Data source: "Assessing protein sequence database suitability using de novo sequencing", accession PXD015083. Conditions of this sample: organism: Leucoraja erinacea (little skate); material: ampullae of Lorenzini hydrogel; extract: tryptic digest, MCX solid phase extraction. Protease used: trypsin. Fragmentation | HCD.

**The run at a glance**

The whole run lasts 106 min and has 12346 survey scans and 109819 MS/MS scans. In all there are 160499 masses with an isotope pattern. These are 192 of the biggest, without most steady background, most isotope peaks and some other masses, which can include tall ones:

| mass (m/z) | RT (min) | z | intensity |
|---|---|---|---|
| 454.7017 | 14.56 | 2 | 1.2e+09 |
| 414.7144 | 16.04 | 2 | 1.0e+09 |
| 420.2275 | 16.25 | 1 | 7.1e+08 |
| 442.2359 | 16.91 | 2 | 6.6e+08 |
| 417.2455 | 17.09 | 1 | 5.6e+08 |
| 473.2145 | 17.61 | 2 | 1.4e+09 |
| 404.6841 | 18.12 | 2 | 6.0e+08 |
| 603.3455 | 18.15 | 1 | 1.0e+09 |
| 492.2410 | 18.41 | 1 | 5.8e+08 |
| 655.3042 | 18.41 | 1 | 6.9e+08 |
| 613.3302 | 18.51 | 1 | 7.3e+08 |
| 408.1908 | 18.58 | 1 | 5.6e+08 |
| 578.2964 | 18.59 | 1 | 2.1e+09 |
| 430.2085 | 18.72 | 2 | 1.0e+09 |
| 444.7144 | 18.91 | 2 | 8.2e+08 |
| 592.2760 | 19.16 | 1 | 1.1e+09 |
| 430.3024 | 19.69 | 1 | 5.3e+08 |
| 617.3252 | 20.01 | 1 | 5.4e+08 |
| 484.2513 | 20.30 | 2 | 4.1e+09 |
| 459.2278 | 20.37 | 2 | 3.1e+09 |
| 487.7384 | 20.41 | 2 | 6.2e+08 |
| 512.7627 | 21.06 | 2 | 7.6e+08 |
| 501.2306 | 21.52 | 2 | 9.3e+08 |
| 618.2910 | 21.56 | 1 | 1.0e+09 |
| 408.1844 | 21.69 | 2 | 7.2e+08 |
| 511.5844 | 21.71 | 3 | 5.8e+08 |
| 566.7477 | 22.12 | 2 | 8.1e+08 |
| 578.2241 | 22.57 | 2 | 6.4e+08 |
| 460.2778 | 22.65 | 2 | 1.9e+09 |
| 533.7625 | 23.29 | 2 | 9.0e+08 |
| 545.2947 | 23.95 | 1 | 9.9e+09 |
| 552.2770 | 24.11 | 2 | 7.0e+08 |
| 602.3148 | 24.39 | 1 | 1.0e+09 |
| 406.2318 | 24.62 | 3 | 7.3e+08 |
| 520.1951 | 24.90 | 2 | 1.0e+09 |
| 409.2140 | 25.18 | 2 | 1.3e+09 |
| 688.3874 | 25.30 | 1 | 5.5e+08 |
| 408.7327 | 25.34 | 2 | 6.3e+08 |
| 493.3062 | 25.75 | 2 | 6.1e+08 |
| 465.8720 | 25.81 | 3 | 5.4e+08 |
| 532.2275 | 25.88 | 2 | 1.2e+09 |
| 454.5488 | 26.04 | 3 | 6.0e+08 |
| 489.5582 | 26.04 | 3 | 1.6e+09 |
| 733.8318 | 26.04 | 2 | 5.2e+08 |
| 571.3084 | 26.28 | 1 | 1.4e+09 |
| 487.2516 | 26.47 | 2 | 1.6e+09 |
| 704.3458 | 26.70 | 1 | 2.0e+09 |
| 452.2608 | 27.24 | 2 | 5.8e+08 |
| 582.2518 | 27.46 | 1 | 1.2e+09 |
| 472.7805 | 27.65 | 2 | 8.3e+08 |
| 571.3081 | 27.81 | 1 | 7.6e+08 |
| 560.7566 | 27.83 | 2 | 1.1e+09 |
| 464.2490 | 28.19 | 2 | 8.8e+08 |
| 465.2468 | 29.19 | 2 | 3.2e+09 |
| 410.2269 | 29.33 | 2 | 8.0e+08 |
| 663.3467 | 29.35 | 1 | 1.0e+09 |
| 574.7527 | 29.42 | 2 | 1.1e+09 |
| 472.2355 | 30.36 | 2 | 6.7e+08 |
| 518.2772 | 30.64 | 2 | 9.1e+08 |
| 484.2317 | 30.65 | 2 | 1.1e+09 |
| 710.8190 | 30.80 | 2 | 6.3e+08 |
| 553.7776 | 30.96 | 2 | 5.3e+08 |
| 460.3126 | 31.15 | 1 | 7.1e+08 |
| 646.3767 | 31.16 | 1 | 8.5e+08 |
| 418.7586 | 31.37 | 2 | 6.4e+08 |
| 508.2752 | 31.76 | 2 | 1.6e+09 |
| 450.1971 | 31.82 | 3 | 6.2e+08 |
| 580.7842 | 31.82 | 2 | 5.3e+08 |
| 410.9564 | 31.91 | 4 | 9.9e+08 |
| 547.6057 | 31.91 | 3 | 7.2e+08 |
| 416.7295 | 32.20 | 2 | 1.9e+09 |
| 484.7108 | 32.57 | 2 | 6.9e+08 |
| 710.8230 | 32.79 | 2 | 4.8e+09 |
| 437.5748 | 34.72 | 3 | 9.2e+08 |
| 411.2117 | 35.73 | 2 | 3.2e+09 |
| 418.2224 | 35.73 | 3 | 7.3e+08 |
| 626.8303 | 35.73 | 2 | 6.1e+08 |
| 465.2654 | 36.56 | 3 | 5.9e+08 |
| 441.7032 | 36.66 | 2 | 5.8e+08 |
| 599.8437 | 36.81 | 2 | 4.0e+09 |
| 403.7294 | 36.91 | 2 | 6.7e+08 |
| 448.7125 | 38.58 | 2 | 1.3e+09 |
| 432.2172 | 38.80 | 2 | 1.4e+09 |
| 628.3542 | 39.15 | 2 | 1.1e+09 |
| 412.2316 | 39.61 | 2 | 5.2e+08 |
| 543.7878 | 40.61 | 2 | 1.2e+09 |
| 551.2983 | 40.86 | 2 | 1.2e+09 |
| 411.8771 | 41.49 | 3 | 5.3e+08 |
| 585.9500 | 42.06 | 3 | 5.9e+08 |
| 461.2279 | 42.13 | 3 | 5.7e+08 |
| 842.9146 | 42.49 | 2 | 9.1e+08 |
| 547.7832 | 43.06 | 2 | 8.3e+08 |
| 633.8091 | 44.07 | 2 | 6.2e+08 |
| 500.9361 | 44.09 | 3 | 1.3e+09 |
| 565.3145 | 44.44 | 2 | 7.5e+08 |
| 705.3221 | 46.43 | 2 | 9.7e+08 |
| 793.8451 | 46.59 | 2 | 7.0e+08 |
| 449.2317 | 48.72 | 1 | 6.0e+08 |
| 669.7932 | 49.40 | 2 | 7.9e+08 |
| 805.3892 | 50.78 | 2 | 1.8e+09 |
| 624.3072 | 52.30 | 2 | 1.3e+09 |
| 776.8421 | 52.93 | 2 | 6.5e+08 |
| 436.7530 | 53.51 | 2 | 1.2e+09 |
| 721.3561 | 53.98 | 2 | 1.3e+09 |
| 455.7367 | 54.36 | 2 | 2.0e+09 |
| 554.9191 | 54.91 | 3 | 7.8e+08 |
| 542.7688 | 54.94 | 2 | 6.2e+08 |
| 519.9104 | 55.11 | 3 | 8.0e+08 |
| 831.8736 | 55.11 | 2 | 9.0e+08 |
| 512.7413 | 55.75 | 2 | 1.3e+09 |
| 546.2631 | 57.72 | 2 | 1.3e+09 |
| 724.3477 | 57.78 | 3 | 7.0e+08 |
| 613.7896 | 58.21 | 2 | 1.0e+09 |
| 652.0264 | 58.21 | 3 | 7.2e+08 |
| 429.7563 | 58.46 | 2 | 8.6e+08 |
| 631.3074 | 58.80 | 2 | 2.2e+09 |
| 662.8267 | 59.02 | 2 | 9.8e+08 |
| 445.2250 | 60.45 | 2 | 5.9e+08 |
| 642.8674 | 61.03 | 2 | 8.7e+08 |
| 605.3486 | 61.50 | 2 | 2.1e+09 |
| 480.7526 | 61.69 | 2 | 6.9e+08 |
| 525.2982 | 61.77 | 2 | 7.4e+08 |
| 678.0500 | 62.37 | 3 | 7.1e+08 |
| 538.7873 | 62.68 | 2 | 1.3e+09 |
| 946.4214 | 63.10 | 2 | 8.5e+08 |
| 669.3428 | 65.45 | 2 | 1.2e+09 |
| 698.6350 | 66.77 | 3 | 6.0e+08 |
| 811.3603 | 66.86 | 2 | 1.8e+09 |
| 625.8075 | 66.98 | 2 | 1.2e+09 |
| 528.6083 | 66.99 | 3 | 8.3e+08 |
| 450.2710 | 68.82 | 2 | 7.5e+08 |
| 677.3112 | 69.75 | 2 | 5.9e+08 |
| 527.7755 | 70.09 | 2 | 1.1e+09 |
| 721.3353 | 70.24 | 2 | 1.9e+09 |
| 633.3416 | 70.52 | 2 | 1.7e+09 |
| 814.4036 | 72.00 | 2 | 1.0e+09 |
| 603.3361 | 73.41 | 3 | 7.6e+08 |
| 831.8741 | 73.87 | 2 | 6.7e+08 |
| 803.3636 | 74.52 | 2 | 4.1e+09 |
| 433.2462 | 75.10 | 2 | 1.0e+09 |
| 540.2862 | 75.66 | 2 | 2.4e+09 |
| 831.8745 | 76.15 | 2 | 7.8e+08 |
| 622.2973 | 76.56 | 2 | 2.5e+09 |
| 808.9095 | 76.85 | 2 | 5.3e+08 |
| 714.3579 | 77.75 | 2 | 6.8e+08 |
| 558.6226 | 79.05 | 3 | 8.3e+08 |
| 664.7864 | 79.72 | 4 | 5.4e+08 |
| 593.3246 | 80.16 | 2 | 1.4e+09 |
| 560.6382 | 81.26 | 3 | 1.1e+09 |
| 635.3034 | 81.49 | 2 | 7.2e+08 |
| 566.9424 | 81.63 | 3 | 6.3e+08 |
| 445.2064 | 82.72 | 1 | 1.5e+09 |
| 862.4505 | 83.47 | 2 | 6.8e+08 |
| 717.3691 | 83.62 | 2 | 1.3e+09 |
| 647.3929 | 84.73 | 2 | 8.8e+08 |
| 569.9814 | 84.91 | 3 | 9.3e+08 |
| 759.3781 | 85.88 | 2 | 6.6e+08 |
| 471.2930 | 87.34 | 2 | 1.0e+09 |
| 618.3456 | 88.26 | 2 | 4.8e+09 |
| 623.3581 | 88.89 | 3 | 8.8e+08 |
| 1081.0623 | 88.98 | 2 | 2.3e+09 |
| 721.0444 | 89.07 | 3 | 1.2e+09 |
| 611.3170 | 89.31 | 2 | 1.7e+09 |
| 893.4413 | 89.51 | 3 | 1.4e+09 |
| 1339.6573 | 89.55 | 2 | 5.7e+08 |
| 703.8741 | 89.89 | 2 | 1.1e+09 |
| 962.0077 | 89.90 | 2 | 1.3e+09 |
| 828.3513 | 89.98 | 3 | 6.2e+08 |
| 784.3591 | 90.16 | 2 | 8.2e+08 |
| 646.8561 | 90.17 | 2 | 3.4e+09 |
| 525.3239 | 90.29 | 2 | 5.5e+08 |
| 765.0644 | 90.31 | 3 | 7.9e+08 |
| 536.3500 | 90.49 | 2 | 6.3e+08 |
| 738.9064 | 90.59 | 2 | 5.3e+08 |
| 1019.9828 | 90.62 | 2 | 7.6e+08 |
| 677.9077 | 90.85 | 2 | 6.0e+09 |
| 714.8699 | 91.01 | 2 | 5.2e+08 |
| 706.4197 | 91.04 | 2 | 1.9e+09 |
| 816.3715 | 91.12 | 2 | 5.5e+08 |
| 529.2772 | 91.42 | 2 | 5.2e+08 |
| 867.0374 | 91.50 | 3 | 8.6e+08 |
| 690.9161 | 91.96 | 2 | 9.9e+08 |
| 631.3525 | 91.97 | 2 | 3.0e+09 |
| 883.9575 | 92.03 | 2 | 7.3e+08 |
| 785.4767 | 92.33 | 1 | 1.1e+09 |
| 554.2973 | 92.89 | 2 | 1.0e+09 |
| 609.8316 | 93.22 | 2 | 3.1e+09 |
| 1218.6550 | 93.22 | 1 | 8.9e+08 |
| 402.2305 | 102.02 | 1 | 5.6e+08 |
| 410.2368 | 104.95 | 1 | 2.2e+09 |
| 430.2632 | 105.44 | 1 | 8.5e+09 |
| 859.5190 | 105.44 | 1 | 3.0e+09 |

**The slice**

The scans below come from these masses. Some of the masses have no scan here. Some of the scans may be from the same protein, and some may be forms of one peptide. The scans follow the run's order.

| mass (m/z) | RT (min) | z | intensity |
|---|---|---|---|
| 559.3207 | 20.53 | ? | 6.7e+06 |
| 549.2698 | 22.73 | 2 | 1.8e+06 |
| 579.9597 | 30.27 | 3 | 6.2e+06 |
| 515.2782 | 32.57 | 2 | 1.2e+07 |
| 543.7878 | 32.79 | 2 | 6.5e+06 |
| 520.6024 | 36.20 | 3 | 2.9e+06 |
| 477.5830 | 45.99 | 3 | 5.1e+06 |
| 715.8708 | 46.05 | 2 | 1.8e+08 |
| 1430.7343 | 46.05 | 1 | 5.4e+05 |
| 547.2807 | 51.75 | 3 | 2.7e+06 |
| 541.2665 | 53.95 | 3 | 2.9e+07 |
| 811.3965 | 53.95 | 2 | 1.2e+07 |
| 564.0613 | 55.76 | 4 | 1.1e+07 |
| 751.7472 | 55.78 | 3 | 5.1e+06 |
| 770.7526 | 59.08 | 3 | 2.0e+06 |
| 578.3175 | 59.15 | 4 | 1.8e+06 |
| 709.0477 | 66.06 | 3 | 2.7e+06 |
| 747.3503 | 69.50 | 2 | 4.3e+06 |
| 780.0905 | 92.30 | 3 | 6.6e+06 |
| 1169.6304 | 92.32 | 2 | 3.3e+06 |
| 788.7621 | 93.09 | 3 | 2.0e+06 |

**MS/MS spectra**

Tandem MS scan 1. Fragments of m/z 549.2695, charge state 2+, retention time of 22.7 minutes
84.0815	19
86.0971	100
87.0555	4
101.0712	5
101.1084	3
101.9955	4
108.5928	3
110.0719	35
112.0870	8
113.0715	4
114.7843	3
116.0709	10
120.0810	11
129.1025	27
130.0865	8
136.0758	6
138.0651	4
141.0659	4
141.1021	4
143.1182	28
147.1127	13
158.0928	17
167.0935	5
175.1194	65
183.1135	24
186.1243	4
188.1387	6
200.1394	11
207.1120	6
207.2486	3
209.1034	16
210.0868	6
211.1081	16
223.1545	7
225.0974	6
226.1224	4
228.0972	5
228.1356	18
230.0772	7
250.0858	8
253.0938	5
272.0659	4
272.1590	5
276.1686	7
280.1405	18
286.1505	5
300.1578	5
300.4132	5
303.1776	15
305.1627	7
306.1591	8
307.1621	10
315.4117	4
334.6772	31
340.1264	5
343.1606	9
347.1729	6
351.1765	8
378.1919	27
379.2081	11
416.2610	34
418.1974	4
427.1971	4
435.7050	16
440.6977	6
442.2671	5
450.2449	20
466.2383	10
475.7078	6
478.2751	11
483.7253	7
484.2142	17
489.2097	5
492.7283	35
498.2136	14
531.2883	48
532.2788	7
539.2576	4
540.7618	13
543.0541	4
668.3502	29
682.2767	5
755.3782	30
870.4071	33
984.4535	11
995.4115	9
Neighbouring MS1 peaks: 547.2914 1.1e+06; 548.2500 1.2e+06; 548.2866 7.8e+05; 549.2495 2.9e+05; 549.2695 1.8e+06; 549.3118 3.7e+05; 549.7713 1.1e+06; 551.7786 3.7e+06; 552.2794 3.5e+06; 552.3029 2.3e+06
ID: unassigned

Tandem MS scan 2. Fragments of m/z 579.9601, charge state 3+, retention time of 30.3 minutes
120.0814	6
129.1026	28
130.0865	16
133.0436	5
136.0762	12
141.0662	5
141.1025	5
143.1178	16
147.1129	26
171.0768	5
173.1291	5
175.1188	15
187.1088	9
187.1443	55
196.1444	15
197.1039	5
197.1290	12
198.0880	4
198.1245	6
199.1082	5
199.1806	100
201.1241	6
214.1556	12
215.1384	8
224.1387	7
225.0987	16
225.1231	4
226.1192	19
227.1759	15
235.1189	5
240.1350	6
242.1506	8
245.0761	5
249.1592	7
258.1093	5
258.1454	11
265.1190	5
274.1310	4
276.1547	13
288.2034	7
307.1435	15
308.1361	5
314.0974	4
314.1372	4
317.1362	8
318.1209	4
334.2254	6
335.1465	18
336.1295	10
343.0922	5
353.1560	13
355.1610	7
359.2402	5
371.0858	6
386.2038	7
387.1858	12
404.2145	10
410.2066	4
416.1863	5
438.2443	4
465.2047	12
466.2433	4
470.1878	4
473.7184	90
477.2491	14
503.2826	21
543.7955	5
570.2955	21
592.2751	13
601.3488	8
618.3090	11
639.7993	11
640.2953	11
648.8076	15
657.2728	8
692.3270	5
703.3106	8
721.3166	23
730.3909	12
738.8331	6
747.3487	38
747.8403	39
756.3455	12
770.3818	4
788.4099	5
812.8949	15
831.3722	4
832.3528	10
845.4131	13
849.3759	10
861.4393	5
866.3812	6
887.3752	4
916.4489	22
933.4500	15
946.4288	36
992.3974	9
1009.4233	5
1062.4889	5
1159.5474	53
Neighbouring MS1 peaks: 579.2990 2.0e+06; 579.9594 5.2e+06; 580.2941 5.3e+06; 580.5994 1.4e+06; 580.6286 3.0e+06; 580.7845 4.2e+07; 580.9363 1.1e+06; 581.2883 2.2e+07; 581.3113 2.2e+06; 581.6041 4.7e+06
ID: LIQSHPESAED(me)LQEK
How sure: 55%
Alternatives: LIQSHPESAE(me)DLQEK (30%)
The fragments leave the site open.
Matched peaks under the best match: 147.1129 = y1, 276.1547 = y2, 404.2145 = y3, 933.4500 = y8, 1062.4889 = y9, 1159.5474 = y10, 648.8076 = y11++, 692.3270 = y12++, 756.3455 = y13++, 812.8949 = y14++, 227.1759 = b2, 129.1026 = y1-H2O, 130.0865 = y1-NH3, 258.1454 = y2-H2O, 386.2038 = y3-H2O, 387.1858 = y3-NH3, 639.7993 = y11-H2O++, 640.2953 = y11-NH3++, 747.3487 = y13-H2O++, 747.8403 = y13-NH3++, 199.1806 = a2, 314.1372 = int. PES, 335.1465 = int. QSH-H2O, 353.1560 = int. QSH, 466.2433 = int. IQSH

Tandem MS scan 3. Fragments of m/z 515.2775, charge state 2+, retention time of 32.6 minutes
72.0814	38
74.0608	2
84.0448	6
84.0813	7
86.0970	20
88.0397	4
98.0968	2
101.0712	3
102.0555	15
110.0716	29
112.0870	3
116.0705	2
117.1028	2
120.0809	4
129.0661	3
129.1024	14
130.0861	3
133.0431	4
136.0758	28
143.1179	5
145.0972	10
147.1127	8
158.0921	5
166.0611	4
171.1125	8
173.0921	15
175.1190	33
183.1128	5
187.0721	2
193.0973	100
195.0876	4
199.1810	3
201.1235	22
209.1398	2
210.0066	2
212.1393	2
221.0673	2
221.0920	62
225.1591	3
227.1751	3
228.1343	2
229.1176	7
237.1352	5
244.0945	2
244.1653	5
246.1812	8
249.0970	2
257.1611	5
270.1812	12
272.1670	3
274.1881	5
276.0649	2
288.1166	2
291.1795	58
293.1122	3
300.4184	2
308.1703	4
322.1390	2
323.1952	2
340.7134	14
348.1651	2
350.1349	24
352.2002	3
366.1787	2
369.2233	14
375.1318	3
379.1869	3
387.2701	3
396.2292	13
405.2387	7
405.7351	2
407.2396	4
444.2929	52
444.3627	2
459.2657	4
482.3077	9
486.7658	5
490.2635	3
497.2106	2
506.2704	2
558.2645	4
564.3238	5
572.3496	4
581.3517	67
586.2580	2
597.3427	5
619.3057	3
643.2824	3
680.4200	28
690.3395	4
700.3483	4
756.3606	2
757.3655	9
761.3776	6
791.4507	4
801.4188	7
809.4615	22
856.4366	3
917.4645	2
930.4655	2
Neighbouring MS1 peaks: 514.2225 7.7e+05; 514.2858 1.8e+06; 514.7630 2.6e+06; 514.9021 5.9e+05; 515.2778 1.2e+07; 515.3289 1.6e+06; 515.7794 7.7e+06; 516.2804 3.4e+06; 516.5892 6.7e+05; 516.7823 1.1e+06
ID: GYEVHGIVR
How sure: 99%
Alternatives: none
Matched peaks: 175.1190 = y1, 274.1881 = y2, 387.2701 = y3, 444.2929 = y4, 581.3517 = y5, 291.1795 = y5++, 680.4200 = y6, 340.7134 = y6++, 809.4615 = y7, 405.2387 = y7++, 486.7658 = y8++, 221.0920 = b2, 350.1349 = b3, 586.2580 = b5, 643.2824 = b6, 756.3606 = b7, 158.0921 = y1-NH3, 257.1611 = y2-NH3, 564.3238 = y5-NH3, 791.4507 = y7-H2O, 396.2292 = y7-H2O++, 193.0973 = a2, 558.2645 = a5, 506.2704 = precursor-H2O++, 143.1179 = int. GI-CO, 171.1125 = int. GI, 195.0876 = int. HG, 201.1235 = int. EV-CO, 209.1398 = int. VH-CO, 229.1176 = int. EV, 237.1352 = int. VH, 270.1812 = int. GIV, 293.1122 = int. YE, 308.1703 = int. HGI, 348.1651 = int. EVH-H2O, 366.1787 = int. EVH, 407.2396 = int. VHGI, 72.0814 = immonium V, 84.0448 = immonium E-H2O, 86.0970 = immonium L/I, 102.0555 = immonium E, 110.0716 = immonium H, 112.0870 = immonium R-NH3, 136.0758 = immonium Y
Apparently also in the isolation window: TAVC(cam)DIPPR (2+, m/z 514.76): 173.0921 = b2, 369.2233 = y3, 482.3077 = y4, 757.3655 = y6, 856.4366 = y7

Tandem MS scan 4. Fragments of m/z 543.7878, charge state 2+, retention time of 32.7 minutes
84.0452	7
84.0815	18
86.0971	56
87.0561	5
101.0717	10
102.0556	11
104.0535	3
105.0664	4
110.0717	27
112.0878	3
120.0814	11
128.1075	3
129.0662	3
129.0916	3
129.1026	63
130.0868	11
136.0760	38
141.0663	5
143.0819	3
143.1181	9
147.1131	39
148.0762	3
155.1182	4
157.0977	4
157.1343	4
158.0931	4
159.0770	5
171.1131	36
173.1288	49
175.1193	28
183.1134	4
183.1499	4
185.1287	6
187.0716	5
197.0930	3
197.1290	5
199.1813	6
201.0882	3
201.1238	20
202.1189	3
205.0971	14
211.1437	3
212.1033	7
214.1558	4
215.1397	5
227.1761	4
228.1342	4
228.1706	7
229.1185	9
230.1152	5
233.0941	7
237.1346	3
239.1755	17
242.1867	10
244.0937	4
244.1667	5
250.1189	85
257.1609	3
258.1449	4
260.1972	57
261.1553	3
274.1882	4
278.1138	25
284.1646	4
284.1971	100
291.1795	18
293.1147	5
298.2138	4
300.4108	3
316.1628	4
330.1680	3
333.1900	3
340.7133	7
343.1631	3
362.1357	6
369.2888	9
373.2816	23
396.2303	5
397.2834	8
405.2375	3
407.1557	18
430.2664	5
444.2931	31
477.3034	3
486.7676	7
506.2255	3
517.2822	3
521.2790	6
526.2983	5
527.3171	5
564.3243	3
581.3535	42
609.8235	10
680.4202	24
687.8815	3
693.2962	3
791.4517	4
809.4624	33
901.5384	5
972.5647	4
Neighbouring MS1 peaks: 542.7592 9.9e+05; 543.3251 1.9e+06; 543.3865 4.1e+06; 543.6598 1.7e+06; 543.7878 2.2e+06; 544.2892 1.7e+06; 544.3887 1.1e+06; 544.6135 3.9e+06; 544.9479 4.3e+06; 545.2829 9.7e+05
Against scan 3, the neutral mass is about 57.02 Da heavier. Shared peaks include scan 3's y4, y5, y5++, y6, y6++, y7, y7++ and y8++. Shifted by that mass: scan 3's b2 to 278.1138, b3 to 407.1557.
ID: (cam)-GYEVHGIVR
How sure: 80%
Alternatives: none
Matched peaks: 175.1193 = y1, 274.1882 = y2, 444.2931 = y4, 581.3535 = y5, 291.1795 = y5++, 680.4202 = y6, 340.7133 = y6++, 809.4624 = y7, 405.2375 = y7++, 486.7676 = y8++, 278.1138 = b2, 407.1557 = b3, 506.2255 = b4, 158.0931 = y1-NH3, 257.1609 = y2-NH3, 564.3243 = y5-NH3, 791.4517 = y7-H2O, 396.2303 = y7-H2O++, 87.0561 = a1, 250.1189 = a2, 84.0452 = immonium E-H2O, 86.0971 = immonium L/I, 102.0556 = immonium E, 110.0717 = immonium H, 112.0878 = immonium R-NH3, 136.0760 = immonium Y

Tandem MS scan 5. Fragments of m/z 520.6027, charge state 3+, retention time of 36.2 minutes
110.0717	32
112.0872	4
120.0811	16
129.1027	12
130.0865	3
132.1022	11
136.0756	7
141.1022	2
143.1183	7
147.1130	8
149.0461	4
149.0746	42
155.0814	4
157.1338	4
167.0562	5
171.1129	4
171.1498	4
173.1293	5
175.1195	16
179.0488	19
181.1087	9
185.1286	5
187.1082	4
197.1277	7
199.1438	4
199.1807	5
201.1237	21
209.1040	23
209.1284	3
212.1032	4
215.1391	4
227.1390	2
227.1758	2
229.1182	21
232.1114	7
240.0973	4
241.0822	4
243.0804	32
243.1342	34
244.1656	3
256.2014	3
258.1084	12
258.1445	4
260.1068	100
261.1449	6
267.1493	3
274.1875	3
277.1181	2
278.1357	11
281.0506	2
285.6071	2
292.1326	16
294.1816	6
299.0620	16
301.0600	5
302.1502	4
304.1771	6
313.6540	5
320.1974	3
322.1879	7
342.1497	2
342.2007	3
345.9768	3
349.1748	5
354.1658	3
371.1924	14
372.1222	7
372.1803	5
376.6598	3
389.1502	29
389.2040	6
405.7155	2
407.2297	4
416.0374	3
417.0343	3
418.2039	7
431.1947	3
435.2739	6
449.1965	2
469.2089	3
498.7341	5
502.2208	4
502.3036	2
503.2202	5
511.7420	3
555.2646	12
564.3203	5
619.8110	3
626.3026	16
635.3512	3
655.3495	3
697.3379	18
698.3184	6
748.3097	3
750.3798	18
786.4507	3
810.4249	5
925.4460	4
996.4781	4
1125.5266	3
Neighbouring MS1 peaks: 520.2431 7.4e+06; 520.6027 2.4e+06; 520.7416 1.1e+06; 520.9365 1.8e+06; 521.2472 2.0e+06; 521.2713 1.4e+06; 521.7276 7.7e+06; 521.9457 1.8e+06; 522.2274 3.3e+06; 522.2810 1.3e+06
ID: unknown

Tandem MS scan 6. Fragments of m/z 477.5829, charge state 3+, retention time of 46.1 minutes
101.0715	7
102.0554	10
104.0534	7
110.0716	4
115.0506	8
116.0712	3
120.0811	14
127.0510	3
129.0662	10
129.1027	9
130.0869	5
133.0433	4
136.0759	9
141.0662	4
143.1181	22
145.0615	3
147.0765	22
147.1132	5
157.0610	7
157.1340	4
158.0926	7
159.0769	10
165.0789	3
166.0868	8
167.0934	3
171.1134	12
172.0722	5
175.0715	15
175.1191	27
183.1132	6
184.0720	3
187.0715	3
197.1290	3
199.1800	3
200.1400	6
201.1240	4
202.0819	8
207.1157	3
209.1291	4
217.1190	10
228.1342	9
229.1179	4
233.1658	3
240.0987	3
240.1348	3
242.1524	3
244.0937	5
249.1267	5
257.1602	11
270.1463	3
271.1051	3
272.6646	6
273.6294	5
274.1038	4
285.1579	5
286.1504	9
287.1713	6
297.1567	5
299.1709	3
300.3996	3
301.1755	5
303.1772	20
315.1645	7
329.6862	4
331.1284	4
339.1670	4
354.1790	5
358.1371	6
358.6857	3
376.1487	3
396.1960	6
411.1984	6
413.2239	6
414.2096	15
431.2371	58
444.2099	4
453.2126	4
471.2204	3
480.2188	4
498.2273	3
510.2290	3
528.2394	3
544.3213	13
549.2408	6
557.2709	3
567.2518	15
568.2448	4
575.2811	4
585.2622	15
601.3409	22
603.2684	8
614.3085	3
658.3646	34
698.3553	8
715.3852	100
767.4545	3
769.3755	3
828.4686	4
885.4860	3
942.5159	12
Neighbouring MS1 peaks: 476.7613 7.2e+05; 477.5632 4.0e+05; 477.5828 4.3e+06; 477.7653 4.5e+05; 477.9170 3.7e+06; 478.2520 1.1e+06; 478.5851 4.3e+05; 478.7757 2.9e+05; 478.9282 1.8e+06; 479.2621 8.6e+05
ID: DNTIGKEEIQQR
How sure: 90%
Alternatives: none
Matched peaks: 175.1191 = y1, 303.1772 = y2, 431.2371 = y3, 544.3213 = y4, 272.6646 = y4++, 601.3409 = y10++, 331.1284 = b3, 444.2099 = b4, 315.1645 = b6++, 158.0926 = y1-NH3, 286.1504 = y2-NH3, 413.2239 = y3-H2O, 414.2096 = y3-NH3, 202.0819 = a2, 101.0715 = immonium Q, 102.0554 = immonium E

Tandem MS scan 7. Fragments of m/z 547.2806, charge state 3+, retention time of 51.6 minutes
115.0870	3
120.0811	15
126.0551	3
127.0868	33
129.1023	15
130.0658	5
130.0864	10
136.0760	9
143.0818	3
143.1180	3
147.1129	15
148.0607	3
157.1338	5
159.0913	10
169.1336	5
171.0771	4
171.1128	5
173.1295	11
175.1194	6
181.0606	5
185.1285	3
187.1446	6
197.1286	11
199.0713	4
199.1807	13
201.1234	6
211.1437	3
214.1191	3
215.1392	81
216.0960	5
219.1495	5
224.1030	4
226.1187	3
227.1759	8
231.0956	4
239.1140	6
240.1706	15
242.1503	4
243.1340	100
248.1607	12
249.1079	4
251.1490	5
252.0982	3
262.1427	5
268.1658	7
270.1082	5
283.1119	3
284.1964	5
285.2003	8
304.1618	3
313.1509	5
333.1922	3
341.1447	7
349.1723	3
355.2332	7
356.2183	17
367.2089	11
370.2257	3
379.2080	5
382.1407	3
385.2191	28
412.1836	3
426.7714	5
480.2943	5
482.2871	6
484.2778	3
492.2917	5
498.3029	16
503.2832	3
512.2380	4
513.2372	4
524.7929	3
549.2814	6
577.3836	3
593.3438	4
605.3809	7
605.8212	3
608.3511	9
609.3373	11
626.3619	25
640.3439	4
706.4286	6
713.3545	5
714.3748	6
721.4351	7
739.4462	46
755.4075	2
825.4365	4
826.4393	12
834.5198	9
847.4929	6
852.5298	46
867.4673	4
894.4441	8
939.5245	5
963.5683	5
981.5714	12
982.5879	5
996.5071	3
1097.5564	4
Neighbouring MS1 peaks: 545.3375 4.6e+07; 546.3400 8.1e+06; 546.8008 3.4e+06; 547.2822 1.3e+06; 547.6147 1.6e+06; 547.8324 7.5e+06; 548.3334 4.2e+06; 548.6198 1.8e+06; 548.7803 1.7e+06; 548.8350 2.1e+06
ID: unknown
Some peaks fit a peptide that may have been co-isolated: LEILQIHTK (2+, m/z 547.83): 147.1129 = y1, 243.1340 = b2, 248.1607 = y2, 356.2183 = b3, 385.2191 = y3, 498.3029 = y4, 626.3619 = y5, 739.4462 = y6, 852.5298 = y7, 981.5714 = y8

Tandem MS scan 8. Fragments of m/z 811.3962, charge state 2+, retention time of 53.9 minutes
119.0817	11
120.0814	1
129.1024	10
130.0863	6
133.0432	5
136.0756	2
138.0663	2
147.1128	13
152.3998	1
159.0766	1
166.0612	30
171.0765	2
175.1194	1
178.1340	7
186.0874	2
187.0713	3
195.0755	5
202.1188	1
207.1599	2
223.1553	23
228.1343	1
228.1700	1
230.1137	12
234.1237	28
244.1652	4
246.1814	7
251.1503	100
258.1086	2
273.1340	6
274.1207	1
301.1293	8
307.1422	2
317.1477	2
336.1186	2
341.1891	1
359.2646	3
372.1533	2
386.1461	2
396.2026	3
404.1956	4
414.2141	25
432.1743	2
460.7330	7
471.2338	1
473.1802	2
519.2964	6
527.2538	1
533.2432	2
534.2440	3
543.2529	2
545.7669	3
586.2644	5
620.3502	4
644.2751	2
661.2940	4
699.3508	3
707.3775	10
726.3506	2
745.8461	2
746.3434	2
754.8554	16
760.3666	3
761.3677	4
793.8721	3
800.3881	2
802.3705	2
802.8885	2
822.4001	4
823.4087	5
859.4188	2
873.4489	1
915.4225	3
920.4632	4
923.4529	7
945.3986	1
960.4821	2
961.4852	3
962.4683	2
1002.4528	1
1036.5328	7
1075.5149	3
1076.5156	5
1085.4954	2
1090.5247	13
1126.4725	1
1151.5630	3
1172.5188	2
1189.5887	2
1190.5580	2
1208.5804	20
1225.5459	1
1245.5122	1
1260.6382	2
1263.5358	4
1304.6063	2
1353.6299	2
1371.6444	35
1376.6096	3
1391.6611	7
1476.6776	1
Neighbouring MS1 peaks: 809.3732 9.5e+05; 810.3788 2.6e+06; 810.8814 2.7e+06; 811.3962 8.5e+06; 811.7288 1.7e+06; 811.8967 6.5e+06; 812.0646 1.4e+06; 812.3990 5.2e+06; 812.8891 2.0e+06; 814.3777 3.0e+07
ID: LHYGDLTDSTC(cam)LVK
How sure: 99%
Alternatives: none
Matched peaks: 147.1128 = y1, 246.1814 = y2, 359.2646 = y3, 519.2964 = y4, 620.3502 = y5, 707.3775 = y6, 822.4001 = y7, 923.4529 = y8, 1036.5328 = y9, 1151.5630 = y10, 1208.5804 = y11, 1371.6444 = y12, 754.8554 = y13++, 251.1503 = b2, 414.2141 = b3, 471.2338 = b4, 586.2644 = b5, 699.3508 = b6, 800.3881 = b7, 915.4225 = b8, 1002.4528 = b9, 1263.5358 = b11, 1376.6096 = b12, 129.1024 = y1-H2O, 130.0863 = y1-NH3, 228.1700 = y2-H2O, 1190.5580 = y11-H2O, 1353.6299 = y12-H2O, 745.8461 = y13-H2O++, 746.3434 = y13-NH3++, 396.2026 = b3-H2O, 1085.4954 = b10-H2O, 543.2529 = b10-H2O++, 1245.5122 = b11-H2O, 223.1553 = a2, 802.8885 = precursor-NH3++, 273.1340 = int. HY-CO, 274.1207 = int. C(cam)L, 301.1293 = int. HY, 336.1186 = int. YGD, 473.1802 = int. HYGD, 133.0432 = immonium C(cam), 136.0756 = immonium Y

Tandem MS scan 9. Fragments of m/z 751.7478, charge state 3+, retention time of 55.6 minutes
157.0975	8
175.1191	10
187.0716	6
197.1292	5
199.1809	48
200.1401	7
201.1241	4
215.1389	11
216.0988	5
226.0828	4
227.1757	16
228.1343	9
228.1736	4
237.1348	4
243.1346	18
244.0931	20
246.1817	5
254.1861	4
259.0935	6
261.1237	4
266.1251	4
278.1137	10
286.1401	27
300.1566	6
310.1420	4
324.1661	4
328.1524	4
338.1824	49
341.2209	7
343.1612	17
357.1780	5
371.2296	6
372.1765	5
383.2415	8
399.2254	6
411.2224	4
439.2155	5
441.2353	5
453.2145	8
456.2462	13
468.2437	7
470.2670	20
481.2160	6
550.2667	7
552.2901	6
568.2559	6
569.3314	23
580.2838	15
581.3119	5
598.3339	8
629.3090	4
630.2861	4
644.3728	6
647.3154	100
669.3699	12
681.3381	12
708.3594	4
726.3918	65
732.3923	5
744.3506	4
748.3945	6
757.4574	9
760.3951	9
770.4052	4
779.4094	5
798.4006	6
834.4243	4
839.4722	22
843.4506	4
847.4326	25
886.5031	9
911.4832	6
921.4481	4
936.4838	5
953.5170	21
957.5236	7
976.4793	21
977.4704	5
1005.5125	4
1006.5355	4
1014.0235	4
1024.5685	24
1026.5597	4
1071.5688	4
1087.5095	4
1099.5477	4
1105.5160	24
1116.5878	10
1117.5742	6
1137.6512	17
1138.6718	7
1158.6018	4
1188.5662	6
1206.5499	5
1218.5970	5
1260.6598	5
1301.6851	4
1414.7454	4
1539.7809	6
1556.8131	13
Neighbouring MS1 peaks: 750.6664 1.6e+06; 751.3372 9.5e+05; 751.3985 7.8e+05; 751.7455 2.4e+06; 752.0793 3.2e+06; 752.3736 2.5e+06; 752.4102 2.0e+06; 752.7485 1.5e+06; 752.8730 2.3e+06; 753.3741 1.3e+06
ID: IINEVKPTEIYNLGAQSHVK
How sure: 99%
Alternatives: none
Matched peaks: 246.1817 = y2, 383.2415 = y3, 598.3339 = y5, 669.3699 = y6, 726.3918 = y7, 839.4722 = y8, 953.5170 = y9, 1116.5878 = y10, 1556.8131 = y14, 1014.0235 = y18++, 227.1757 = b2, 341.2209 = b3, 470.2670 = b4, 569.3314 = b5, 1024.5685 = b9, 1137.6512 = b10, 1414.7454 = b12, 228.1736 = y2-H2O, 581.3119 = y5-NH3, 936.4838 = y9-NH3, 1099.5477 = y10-NH3, 1539.7809 = y14-NH3, 770.4052 = y14-NH3++, 1005.5125 = y18-NH3++, 199.1809 = a2, 310.1420 = int. PTE-H2O, 324.1661 = int. SHV, 328.1524 = int. PTE, 343.1612 = int. NEV, 357.1780 = int. INE, 441.2353 = int. PTEI, 456.2462 = int. INEV

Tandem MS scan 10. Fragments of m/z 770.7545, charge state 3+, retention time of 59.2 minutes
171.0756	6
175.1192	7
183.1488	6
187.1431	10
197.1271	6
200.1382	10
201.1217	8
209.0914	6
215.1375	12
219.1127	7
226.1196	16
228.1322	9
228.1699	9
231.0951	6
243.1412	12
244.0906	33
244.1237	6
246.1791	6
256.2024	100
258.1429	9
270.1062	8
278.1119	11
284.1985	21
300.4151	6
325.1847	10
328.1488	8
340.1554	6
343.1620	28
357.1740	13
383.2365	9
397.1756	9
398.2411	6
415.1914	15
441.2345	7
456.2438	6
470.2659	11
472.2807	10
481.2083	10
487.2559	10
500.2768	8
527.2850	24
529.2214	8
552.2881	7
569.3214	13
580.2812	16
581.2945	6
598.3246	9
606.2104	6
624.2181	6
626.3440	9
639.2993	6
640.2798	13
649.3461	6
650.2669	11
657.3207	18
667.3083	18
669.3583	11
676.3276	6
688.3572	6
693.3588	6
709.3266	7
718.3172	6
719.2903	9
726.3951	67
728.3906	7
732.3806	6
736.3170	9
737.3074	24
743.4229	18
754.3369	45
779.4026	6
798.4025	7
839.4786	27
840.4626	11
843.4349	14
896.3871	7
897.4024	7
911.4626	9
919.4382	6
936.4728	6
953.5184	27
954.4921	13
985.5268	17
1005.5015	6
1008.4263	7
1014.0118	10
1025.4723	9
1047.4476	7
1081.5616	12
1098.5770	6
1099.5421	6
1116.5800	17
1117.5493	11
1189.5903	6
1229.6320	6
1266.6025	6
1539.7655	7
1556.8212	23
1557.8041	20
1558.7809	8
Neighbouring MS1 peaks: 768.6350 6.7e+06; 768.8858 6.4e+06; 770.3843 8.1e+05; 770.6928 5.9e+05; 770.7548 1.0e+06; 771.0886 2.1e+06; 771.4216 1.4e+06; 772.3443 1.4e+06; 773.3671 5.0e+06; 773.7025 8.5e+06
Against scan 9, this peptide measures about 57.02 Da heavier. Recurring here: scan 9's y5, y6, y7, y8, y9, y10, y14 and y18++. Moved by the same mass: scan 9's b2 to 284.1985, b3 to 398.2411, b4 to 527.2850, b5 to 626.3440.
ID: (cam)-IINEVKPTEIYNLGAQSHVK
How sure: 75%
Alternatives: none
Matched peaks: 246.1791 = y2, 383.2365 = y3, 470.2659 = y4, 598.3246 = y5, 669.3583 = y6, 726.3951 = y7, 839.4786 = y8, 953.5184 = y9, 1116.5800 = y10, 1556.8212 = y14, 1014.0118 = y18++, 284.1985 = b2, 398.2411 = b3, 527.2850 = b4, 626.3440 = b5, 228.1699 = y2-H2O, 581.2945 = y5-NH3, 936.4728 = y9-NH3, 1098.5770 = y10-H2O, 1099.5421 = y10-NH3, 1539.7655 = y14-NH3, 1005.5015 = y18-NH3++, 256.2024 = a2, 328.1488 = int. PTE, 343.1620 = int. NEV, 357.1740 = int. INE, 441.2345 = int. PTEI, 456.2438 = int. INEV

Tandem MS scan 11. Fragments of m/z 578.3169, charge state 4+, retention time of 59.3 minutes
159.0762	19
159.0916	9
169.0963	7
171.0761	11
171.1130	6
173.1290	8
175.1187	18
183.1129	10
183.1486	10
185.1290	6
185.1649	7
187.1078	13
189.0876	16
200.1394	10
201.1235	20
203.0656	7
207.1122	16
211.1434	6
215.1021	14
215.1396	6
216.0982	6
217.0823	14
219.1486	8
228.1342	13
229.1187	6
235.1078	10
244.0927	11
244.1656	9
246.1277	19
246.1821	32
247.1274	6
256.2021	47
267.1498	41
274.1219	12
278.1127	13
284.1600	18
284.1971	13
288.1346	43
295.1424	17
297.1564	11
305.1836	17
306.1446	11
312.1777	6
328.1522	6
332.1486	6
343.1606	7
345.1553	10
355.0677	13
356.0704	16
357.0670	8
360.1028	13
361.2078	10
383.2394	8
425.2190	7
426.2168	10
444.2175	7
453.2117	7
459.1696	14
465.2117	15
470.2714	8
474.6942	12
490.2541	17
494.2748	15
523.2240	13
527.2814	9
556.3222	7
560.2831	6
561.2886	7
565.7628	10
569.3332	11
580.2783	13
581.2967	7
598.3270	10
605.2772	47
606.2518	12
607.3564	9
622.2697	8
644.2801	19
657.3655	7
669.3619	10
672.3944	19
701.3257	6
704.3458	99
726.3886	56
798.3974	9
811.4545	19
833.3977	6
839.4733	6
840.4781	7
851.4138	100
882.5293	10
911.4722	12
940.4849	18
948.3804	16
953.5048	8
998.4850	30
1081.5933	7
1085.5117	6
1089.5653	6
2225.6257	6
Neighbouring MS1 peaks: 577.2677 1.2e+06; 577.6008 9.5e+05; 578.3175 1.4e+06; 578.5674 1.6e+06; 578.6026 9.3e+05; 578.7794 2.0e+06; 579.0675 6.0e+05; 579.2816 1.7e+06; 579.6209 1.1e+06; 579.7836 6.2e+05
Relative to scan 9, the neutral mass is about 57.02 Da heavier. Recurring here: that scan's y2, y3, y5, y6, y7, y8 and y9. Moved by the same mass: that scan's b2 to 284.1971, b4 to 527.2814, b9 to 1081.5933.
ID: (cam)-IINEVKPTEIYNLGAQSHVK
How sure: 85%
Alternatives: none
Matched peaks: 246.1821 = y2, 383.2394 = y3, 470.2714 = y4, 598.3270 = y5, 669.3619 = y6, 726.3886 = y7, 839.4733 = y8, 953.5048 = y9, 171.1130 = b1, 284.1971 = b2, 527.2814 = b4, 1081.5933 = b9, 581.2967 = y5-NH3, 256.2021 = a2, 840.4781 = y8 iso1

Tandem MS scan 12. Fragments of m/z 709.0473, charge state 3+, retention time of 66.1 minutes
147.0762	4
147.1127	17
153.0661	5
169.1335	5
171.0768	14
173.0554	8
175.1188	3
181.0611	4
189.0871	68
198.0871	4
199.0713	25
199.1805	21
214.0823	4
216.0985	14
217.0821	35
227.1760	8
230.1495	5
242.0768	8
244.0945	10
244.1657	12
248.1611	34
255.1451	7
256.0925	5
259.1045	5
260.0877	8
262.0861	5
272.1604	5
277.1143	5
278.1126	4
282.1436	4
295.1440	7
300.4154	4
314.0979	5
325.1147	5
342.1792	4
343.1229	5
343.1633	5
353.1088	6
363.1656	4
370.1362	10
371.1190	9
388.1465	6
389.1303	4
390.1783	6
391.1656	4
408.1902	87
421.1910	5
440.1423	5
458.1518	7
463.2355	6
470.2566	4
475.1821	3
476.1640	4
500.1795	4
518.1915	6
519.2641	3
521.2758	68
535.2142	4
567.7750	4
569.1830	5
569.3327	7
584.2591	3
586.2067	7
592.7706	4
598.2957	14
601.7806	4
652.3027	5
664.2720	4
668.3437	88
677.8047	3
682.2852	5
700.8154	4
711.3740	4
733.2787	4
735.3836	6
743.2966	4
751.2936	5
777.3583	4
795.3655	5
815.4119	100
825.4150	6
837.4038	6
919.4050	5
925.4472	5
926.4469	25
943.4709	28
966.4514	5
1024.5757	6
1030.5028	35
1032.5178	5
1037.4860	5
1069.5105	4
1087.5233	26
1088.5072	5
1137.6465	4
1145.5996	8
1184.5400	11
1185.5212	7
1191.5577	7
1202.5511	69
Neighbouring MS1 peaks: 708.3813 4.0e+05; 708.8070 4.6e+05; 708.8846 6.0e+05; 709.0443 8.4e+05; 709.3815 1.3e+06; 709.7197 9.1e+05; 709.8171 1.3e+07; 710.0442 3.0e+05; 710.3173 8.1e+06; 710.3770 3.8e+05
Against scan 9, this peptide measures about 128.10 Da lighter. Shared peaks include scan 9's b2, b4, b5, b9 and b10. Moved by the same mass: scan 9's y3 to 255.1451 (y2 here), y7 to 598.2957 (y6 here), y8 to 711.3740 (y7 here), y9 to 825.4150 (y8 here).
ID: IINEVKPTEIYNLGAQSHV
How sure: 80%
Alternatives: none
Matched peaks: 255.1451 = y2, 342.1792 = y3, 598.2957 = y6, 711.3740 = y7, 825.4150 = y8, 227.1760 = b2, 470.2566 = b4, 569.3327 = b5, 1024.5757 = b9, 1137.6465 = b10, 199.1805 = a2

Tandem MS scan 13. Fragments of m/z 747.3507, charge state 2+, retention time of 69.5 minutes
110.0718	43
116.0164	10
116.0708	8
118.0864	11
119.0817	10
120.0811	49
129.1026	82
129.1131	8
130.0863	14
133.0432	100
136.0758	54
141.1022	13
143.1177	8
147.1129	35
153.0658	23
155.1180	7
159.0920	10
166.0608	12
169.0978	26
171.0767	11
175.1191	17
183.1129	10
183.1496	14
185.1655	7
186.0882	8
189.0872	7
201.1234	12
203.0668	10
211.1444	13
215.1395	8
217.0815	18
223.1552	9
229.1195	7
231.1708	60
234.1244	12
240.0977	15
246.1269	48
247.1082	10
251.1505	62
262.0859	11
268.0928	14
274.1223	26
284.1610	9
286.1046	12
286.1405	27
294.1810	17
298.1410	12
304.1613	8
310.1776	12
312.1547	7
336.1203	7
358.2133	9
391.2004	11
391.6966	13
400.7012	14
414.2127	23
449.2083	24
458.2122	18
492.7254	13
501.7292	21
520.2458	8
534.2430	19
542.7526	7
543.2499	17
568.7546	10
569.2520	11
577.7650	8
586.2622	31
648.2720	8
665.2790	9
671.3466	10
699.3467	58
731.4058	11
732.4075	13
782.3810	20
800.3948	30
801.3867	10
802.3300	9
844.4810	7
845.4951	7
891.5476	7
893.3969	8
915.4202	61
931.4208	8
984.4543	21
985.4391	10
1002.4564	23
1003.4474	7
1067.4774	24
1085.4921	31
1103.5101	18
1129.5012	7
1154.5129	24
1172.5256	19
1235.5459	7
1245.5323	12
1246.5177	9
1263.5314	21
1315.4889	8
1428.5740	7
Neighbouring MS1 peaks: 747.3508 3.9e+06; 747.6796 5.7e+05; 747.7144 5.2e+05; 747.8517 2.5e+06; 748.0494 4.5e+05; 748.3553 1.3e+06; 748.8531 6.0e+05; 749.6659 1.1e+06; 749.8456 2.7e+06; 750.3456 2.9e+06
Against scan 8, the neutral mass is about 128.09 Da lighter. Recurring here: scan 8's b2, b3, b5, b6, b7, b8, b9 and b11. Moved by the same mass: that scan's y2 to 118.0864 (y1 here), y3 to 231.1708 (y2 here), y4 to 391.2004 (y3 here).
ID: LHYGDLTDSTC(cam)LV
How sure: 99%
Alternatives: none
Matched peaks: 118.0864 = y1, 231.1708 = y2, 391.2004 = y3, 251.1505 = b2, 414.2127 = b3, 586.2622 = b5, 699.3467 = b6, 800.3948 = b7, 400.7012 = b7++, 915.4202 = b8, 458.2122 = b8++, 1002.4564 = b9, 501.7292 = b9++, 1103.5101 = b10, 1263.5314 = b11, 782.3810 = b7-H2O, 391.6966 = b7-H2O++, 449.2083 = b8-H2O++, 492.7254 = b9-H2O++, 1085.4921 = b10-H2O, 543.2499 = b10-H2O++, 1245.5323 = b11-H2O, 223.1552 = a2, 286.1405 = int. GDL, 336.1203 = int. YGD, 110.0718 = immonium H, 133.0432 = immonium C(cam), 136.0758 = immonium Y

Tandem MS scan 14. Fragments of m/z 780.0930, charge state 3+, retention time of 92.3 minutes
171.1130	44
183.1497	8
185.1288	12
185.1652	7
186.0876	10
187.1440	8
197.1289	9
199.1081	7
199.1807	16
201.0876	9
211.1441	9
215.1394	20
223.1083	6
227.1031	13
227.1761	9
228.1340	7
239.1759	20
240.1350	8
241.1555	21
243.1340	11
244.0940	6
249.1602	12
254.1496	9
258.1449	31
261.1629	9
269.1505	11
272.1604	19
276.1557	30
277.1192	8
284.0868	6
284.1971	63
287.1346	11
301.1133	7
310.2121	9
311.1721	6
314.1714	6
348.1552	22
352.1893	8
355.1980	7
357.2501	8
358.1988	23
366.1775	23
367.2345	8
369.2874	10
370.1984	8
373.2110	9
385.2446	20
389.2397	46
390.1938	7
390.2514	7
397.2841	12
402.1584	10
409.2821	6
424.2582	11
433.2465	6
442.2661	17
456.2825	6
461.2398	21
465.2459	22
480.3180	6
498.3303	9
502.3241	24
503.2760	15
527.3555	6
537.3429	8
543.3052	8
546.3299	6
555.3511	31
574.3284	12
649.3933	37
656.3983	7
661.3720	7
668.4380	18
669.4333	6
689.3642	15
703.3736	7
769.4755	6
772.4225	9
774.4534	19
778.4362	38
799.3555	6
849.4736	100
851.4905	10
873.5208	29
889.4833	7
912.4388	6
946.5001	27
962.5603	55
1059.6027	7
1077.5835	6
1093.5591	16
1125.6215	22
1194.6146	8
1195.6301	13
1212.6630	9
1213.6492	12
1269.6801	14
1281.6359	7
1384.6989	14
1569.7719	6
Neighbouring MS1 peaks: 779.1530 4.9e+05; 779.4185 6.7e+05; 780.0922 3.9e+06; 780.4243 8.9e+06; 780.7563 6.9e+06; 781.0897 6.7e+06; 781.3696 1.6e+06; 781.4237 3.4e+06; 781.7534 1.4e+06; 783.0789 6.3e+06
ID: VALITGITGQDGSYLAEFLLEK
How sure: 99%
Alternatives: none
Matched peaks: 276.1557 = y2, 389.2397 = y3, 502.3241 = y4, 649.3933 = y5, 778.4362 = y6, 849.4736 = y7, 962.5603 = y8, 1125.6215 = y9, 1212.6630 = y10, 1269.6801 = y11, 1384.6989 = y12, 1569.7719 = y14, 171.1130 = b2, 284.1971 = b3, 397.2841 = b4, 498.3303 = b5, 555.3511 = b6, 668.4380 = b7, 769.4755 = b8, 1213.6492 = b13, 258.1449 = y2-H2O, 480.3180 = b5-H2O, 537.3429 = b6-H2O, 1195.6301 = b13-H2O, 369.2874 = a4, 527.3555 = a6, 185.1288 = int. AL, 186.0876 = int. GQ, 187.1440 = int. IT-CO, 197.1289 = int. IT-H2O, 199.1807 = int. LI-CO, 201.0876 = int. AE, 215.1394 = int. IT, 227.1761 = int. LI, 243.1340 = int. LE, 244.0940 = int. QD, 254.1496 = int. ITG-H2O, 272.1604 = int. ITG, 277.1192 = int. EF, 287.1346 = int. TGQ, 301.1133 = int. GQD, 314.1714 = int. LAE, 348.1552 = int. AEF, 373.2110 = int. TGIT, 385.2446 = int. LITG, 461.2398 = int. LAEF

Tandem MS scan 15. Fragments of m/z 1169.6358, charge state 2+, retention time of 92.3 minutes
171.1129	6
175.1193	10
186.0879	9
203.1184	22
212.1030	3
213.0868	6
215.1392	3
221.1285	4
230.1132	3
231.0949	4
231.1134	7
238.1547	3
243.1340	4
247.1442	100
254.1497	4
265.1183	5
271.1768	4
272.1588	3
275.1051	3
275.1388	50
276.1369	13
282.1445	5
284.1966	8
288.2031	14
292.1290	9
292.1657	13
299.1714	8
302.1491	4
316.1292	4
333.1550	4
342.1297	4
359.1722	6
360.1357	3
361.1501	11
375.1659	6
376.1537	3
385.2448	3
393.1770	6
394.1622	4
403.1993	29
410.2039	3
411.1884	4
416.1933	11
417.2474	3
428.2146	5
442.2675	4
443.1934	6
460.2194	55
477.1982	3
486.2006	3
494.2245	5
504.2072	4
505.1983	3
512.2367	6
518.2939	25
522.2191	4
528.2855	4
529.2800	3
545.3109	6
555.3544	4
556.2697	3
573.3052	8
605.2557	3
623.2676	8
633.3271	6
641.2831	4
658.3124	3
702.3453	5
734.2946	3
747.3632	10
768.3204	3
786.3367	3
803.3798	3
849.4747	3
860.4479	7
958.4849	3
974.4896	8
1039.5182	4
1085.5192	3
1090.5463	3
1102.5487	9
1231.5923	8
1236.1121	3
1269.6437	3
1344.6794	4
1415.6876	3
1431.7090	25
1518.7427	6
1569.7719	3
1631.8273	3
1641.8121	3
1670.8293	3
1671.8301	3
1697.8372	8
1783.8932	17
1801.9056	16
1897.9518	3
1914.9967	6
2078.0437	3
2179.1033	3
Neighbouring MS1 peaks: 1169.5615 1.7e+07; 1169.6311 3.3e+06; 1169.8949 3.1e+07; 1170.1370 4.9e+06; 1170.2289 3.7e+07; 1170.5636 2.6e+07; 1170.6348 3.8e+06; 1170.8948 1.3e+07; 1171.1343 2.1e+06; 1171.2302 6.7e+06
ID: VALITGITGQDGSYLAEFLLEK
How sure: 40%
Alternatives: none
Matched peaks: 849.4747 = y7, 1569.7719 = y14, 1670.8293 = y15, 1783.8932 = y16, 171.1129 = b2, 284.1966 = b3, 555.3544 = b6, 1671.8301 = b17-H2O

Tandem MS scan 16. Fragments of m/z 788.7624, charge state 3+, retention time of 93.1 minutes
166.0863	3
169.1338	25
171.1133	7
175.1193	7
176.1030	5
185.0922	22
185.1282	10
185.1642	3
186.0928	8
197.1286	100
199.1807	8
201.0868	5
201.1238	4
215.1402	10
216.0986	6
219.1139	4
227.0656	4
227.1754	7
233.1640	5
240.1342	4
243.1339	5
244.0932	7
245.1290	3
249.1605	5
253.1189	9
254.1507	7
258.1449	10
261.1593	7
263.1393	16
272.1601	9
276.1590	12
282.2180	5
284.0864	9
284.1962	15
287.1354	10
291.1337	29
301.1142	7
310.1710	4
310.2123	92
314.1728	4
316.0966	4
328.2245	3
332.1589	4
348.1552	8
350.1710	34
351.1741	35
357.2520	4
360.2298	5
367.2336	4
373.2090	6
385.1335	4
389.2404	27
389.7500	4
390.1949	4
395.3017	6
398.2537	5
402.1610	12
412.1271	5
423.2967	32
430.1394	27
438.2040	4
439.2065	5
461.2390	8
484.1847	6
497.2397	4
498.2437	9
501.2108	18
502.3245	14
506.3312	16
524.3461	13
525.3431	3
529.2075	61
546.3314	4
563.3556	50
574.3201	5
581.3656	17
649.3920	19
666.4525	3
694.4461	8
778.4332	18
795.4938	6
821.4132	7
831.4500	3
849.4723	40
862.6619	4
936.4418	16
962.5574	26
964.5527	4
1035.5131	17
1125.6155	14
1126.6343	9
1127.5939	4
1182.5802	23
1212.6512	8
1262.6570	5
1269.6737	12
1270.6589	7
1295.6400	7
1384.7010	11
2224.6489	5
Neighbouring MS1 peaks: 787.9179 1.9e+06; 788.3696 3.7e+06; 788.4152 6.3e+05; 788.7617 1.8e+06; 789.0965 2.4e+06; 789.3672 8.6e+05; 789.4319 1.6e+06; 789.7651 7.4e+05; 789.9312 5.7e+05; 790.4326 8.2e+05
Compared with scan 14, the neutral mass is about 26.01 Da heavier. The peaks in common include scan 14's y5, y6, y7, y8, y9, y10, y11 and y12. Moved by the same mass: that scan's b3 to 310.2123, b4 to 423.2967, b5 to 524.3461, b6 to 581.3656, b7 to 694.4461.
ID: (+26)-VALITGITGQDGSYLAEFLLEK
How sure: 90%
Alternatives: none
Matched peaks: 276.1590 = y2, 389.2404 = y3, 502.3245 = y4, 649.3920 = y5, 778.4332 = y6, 849.4723 = y7, 962.5574 = y8, 1125.6155 = y9, 1212.6512 = y10, 1269.6737 = y11, 1384.7010 = y12, 197.1286 = b2, 310.2123 = b3, 423.2967 = b4, 524.3461 = b5, 581.3656 = b6, 694.4461 = b7, 795.4938 = b8, 258.1449 = y2-H2O, 506.3312 = b5-H2O, 563.3556 = b6-H2O, 169.1338 = a2, 282.2180 = a3, 395.3017 = a4, 666.4525 = a7, 171.1133 = int. GI, 185.1282 = int. AL, 199.1807 = int. LI-CO, 201.0868 = int. AE, 215.1402 = int. IT, 216.0986 = int. QD-CO, 227.1754 = int. LI, 233.1640 = int. FL-CO, 243.1339 = int. LE, 244.0932 = int. QD, 254.1507 = int. ITG-H2O, 261.1593 = int. FL, 272.1601 = int. ITG, 287.1354 = int. TGQ, 301.1142 = int. GQD, 314.1728 = int. LAE, 328.2245 = int. LIT, 348.1552 = int. AEF, 373.2090 = int. TGIT, 402.1610 = int. TGQD, 461.2390 = int. LAEF

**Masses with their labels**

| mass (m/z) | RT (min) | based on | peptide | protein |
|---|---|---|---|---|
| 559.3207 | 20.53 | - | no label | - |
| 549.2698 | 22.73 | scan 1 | no label | - |
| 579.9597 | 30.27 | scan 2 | LIQSHPESAED(me)LQEK (site uncertain) | SPTAN1 |
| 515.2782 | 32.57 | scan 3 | GYEVHGIVR | GMDS |
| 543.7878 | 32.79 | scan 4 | (cam)-GYEVHGIVR (uncertain) | GMDS, if the peptide is right |
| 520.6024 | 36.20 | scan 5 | no label | - |
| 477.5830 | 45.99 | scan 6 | DNTIGKEEIQQR | SPTAN1 |
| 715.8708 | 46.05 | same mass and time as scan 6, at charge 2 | DNTIGKEEIQQR | SPTAN1 |
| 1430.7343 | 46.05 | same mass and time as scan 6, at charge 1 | DNTIGKEEIQQR | SPTAN1 |
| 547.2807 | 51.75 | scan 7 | no label | - |
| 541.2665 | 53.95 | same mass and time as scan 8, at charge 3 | LHYGDLTDSTC(cam)LVK | GMDS |
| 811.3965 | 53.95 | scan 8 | LHYGDLTDSTC(cam)LVK | GMDS |
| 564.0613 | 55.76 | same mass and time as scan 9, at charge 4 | IINEVKPTEIYNLGAQSHVK | GMDS |
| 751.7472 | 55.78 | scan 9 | IINEVKPTEIYNLGAQSHVK | GMDS |
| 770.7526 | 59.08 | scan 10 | (cam)-IINEVKPTEIYNLGAQSHVK (uncertain) | GMDS, if the peptide is right |
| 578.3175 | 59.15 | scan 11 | (cam)-IINEVKPTEIYNLGAQSHVK | GMDS |
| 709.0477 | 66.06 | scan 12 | IINEVKPTEIYNLGAQSHV (uncertain) | GMDS, if the peptide is right |
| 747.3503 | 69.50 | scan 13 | LHYGDLTDSTC(cam)LV | GMDS |
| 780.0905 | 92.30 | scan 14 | VALITGITGQDGSYLAEFLLEK | GMDS |
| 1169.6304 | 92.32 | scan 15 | VALITGITGQDGSYLAEFLLEK (only a guess) | GMDS, if the peptide is right |
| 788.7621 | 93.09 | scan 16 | (+26)-VALITGITGQDGSYLAEFLLEK | GMDS |

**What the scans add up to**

- Scans 2 and 6: 2 peptides of Spectrin alpha chain, non-erythrocytic 1 (SPTAN1, Q13813, Homo sapiens). These scans cover residues 1299-1313 and 1833-1844 of its 2472 residues.
- Scans 3, 8, 9, 11, 13, 14 and 16: 5 peptides of GDP-mannose 4,6 dehydratase (GMDS, O60547, Homo sapiens). These scans cover residues 25-55 and 82-115 of its 372 residues. Scans 4, 10, 12 and 15 may belong here too.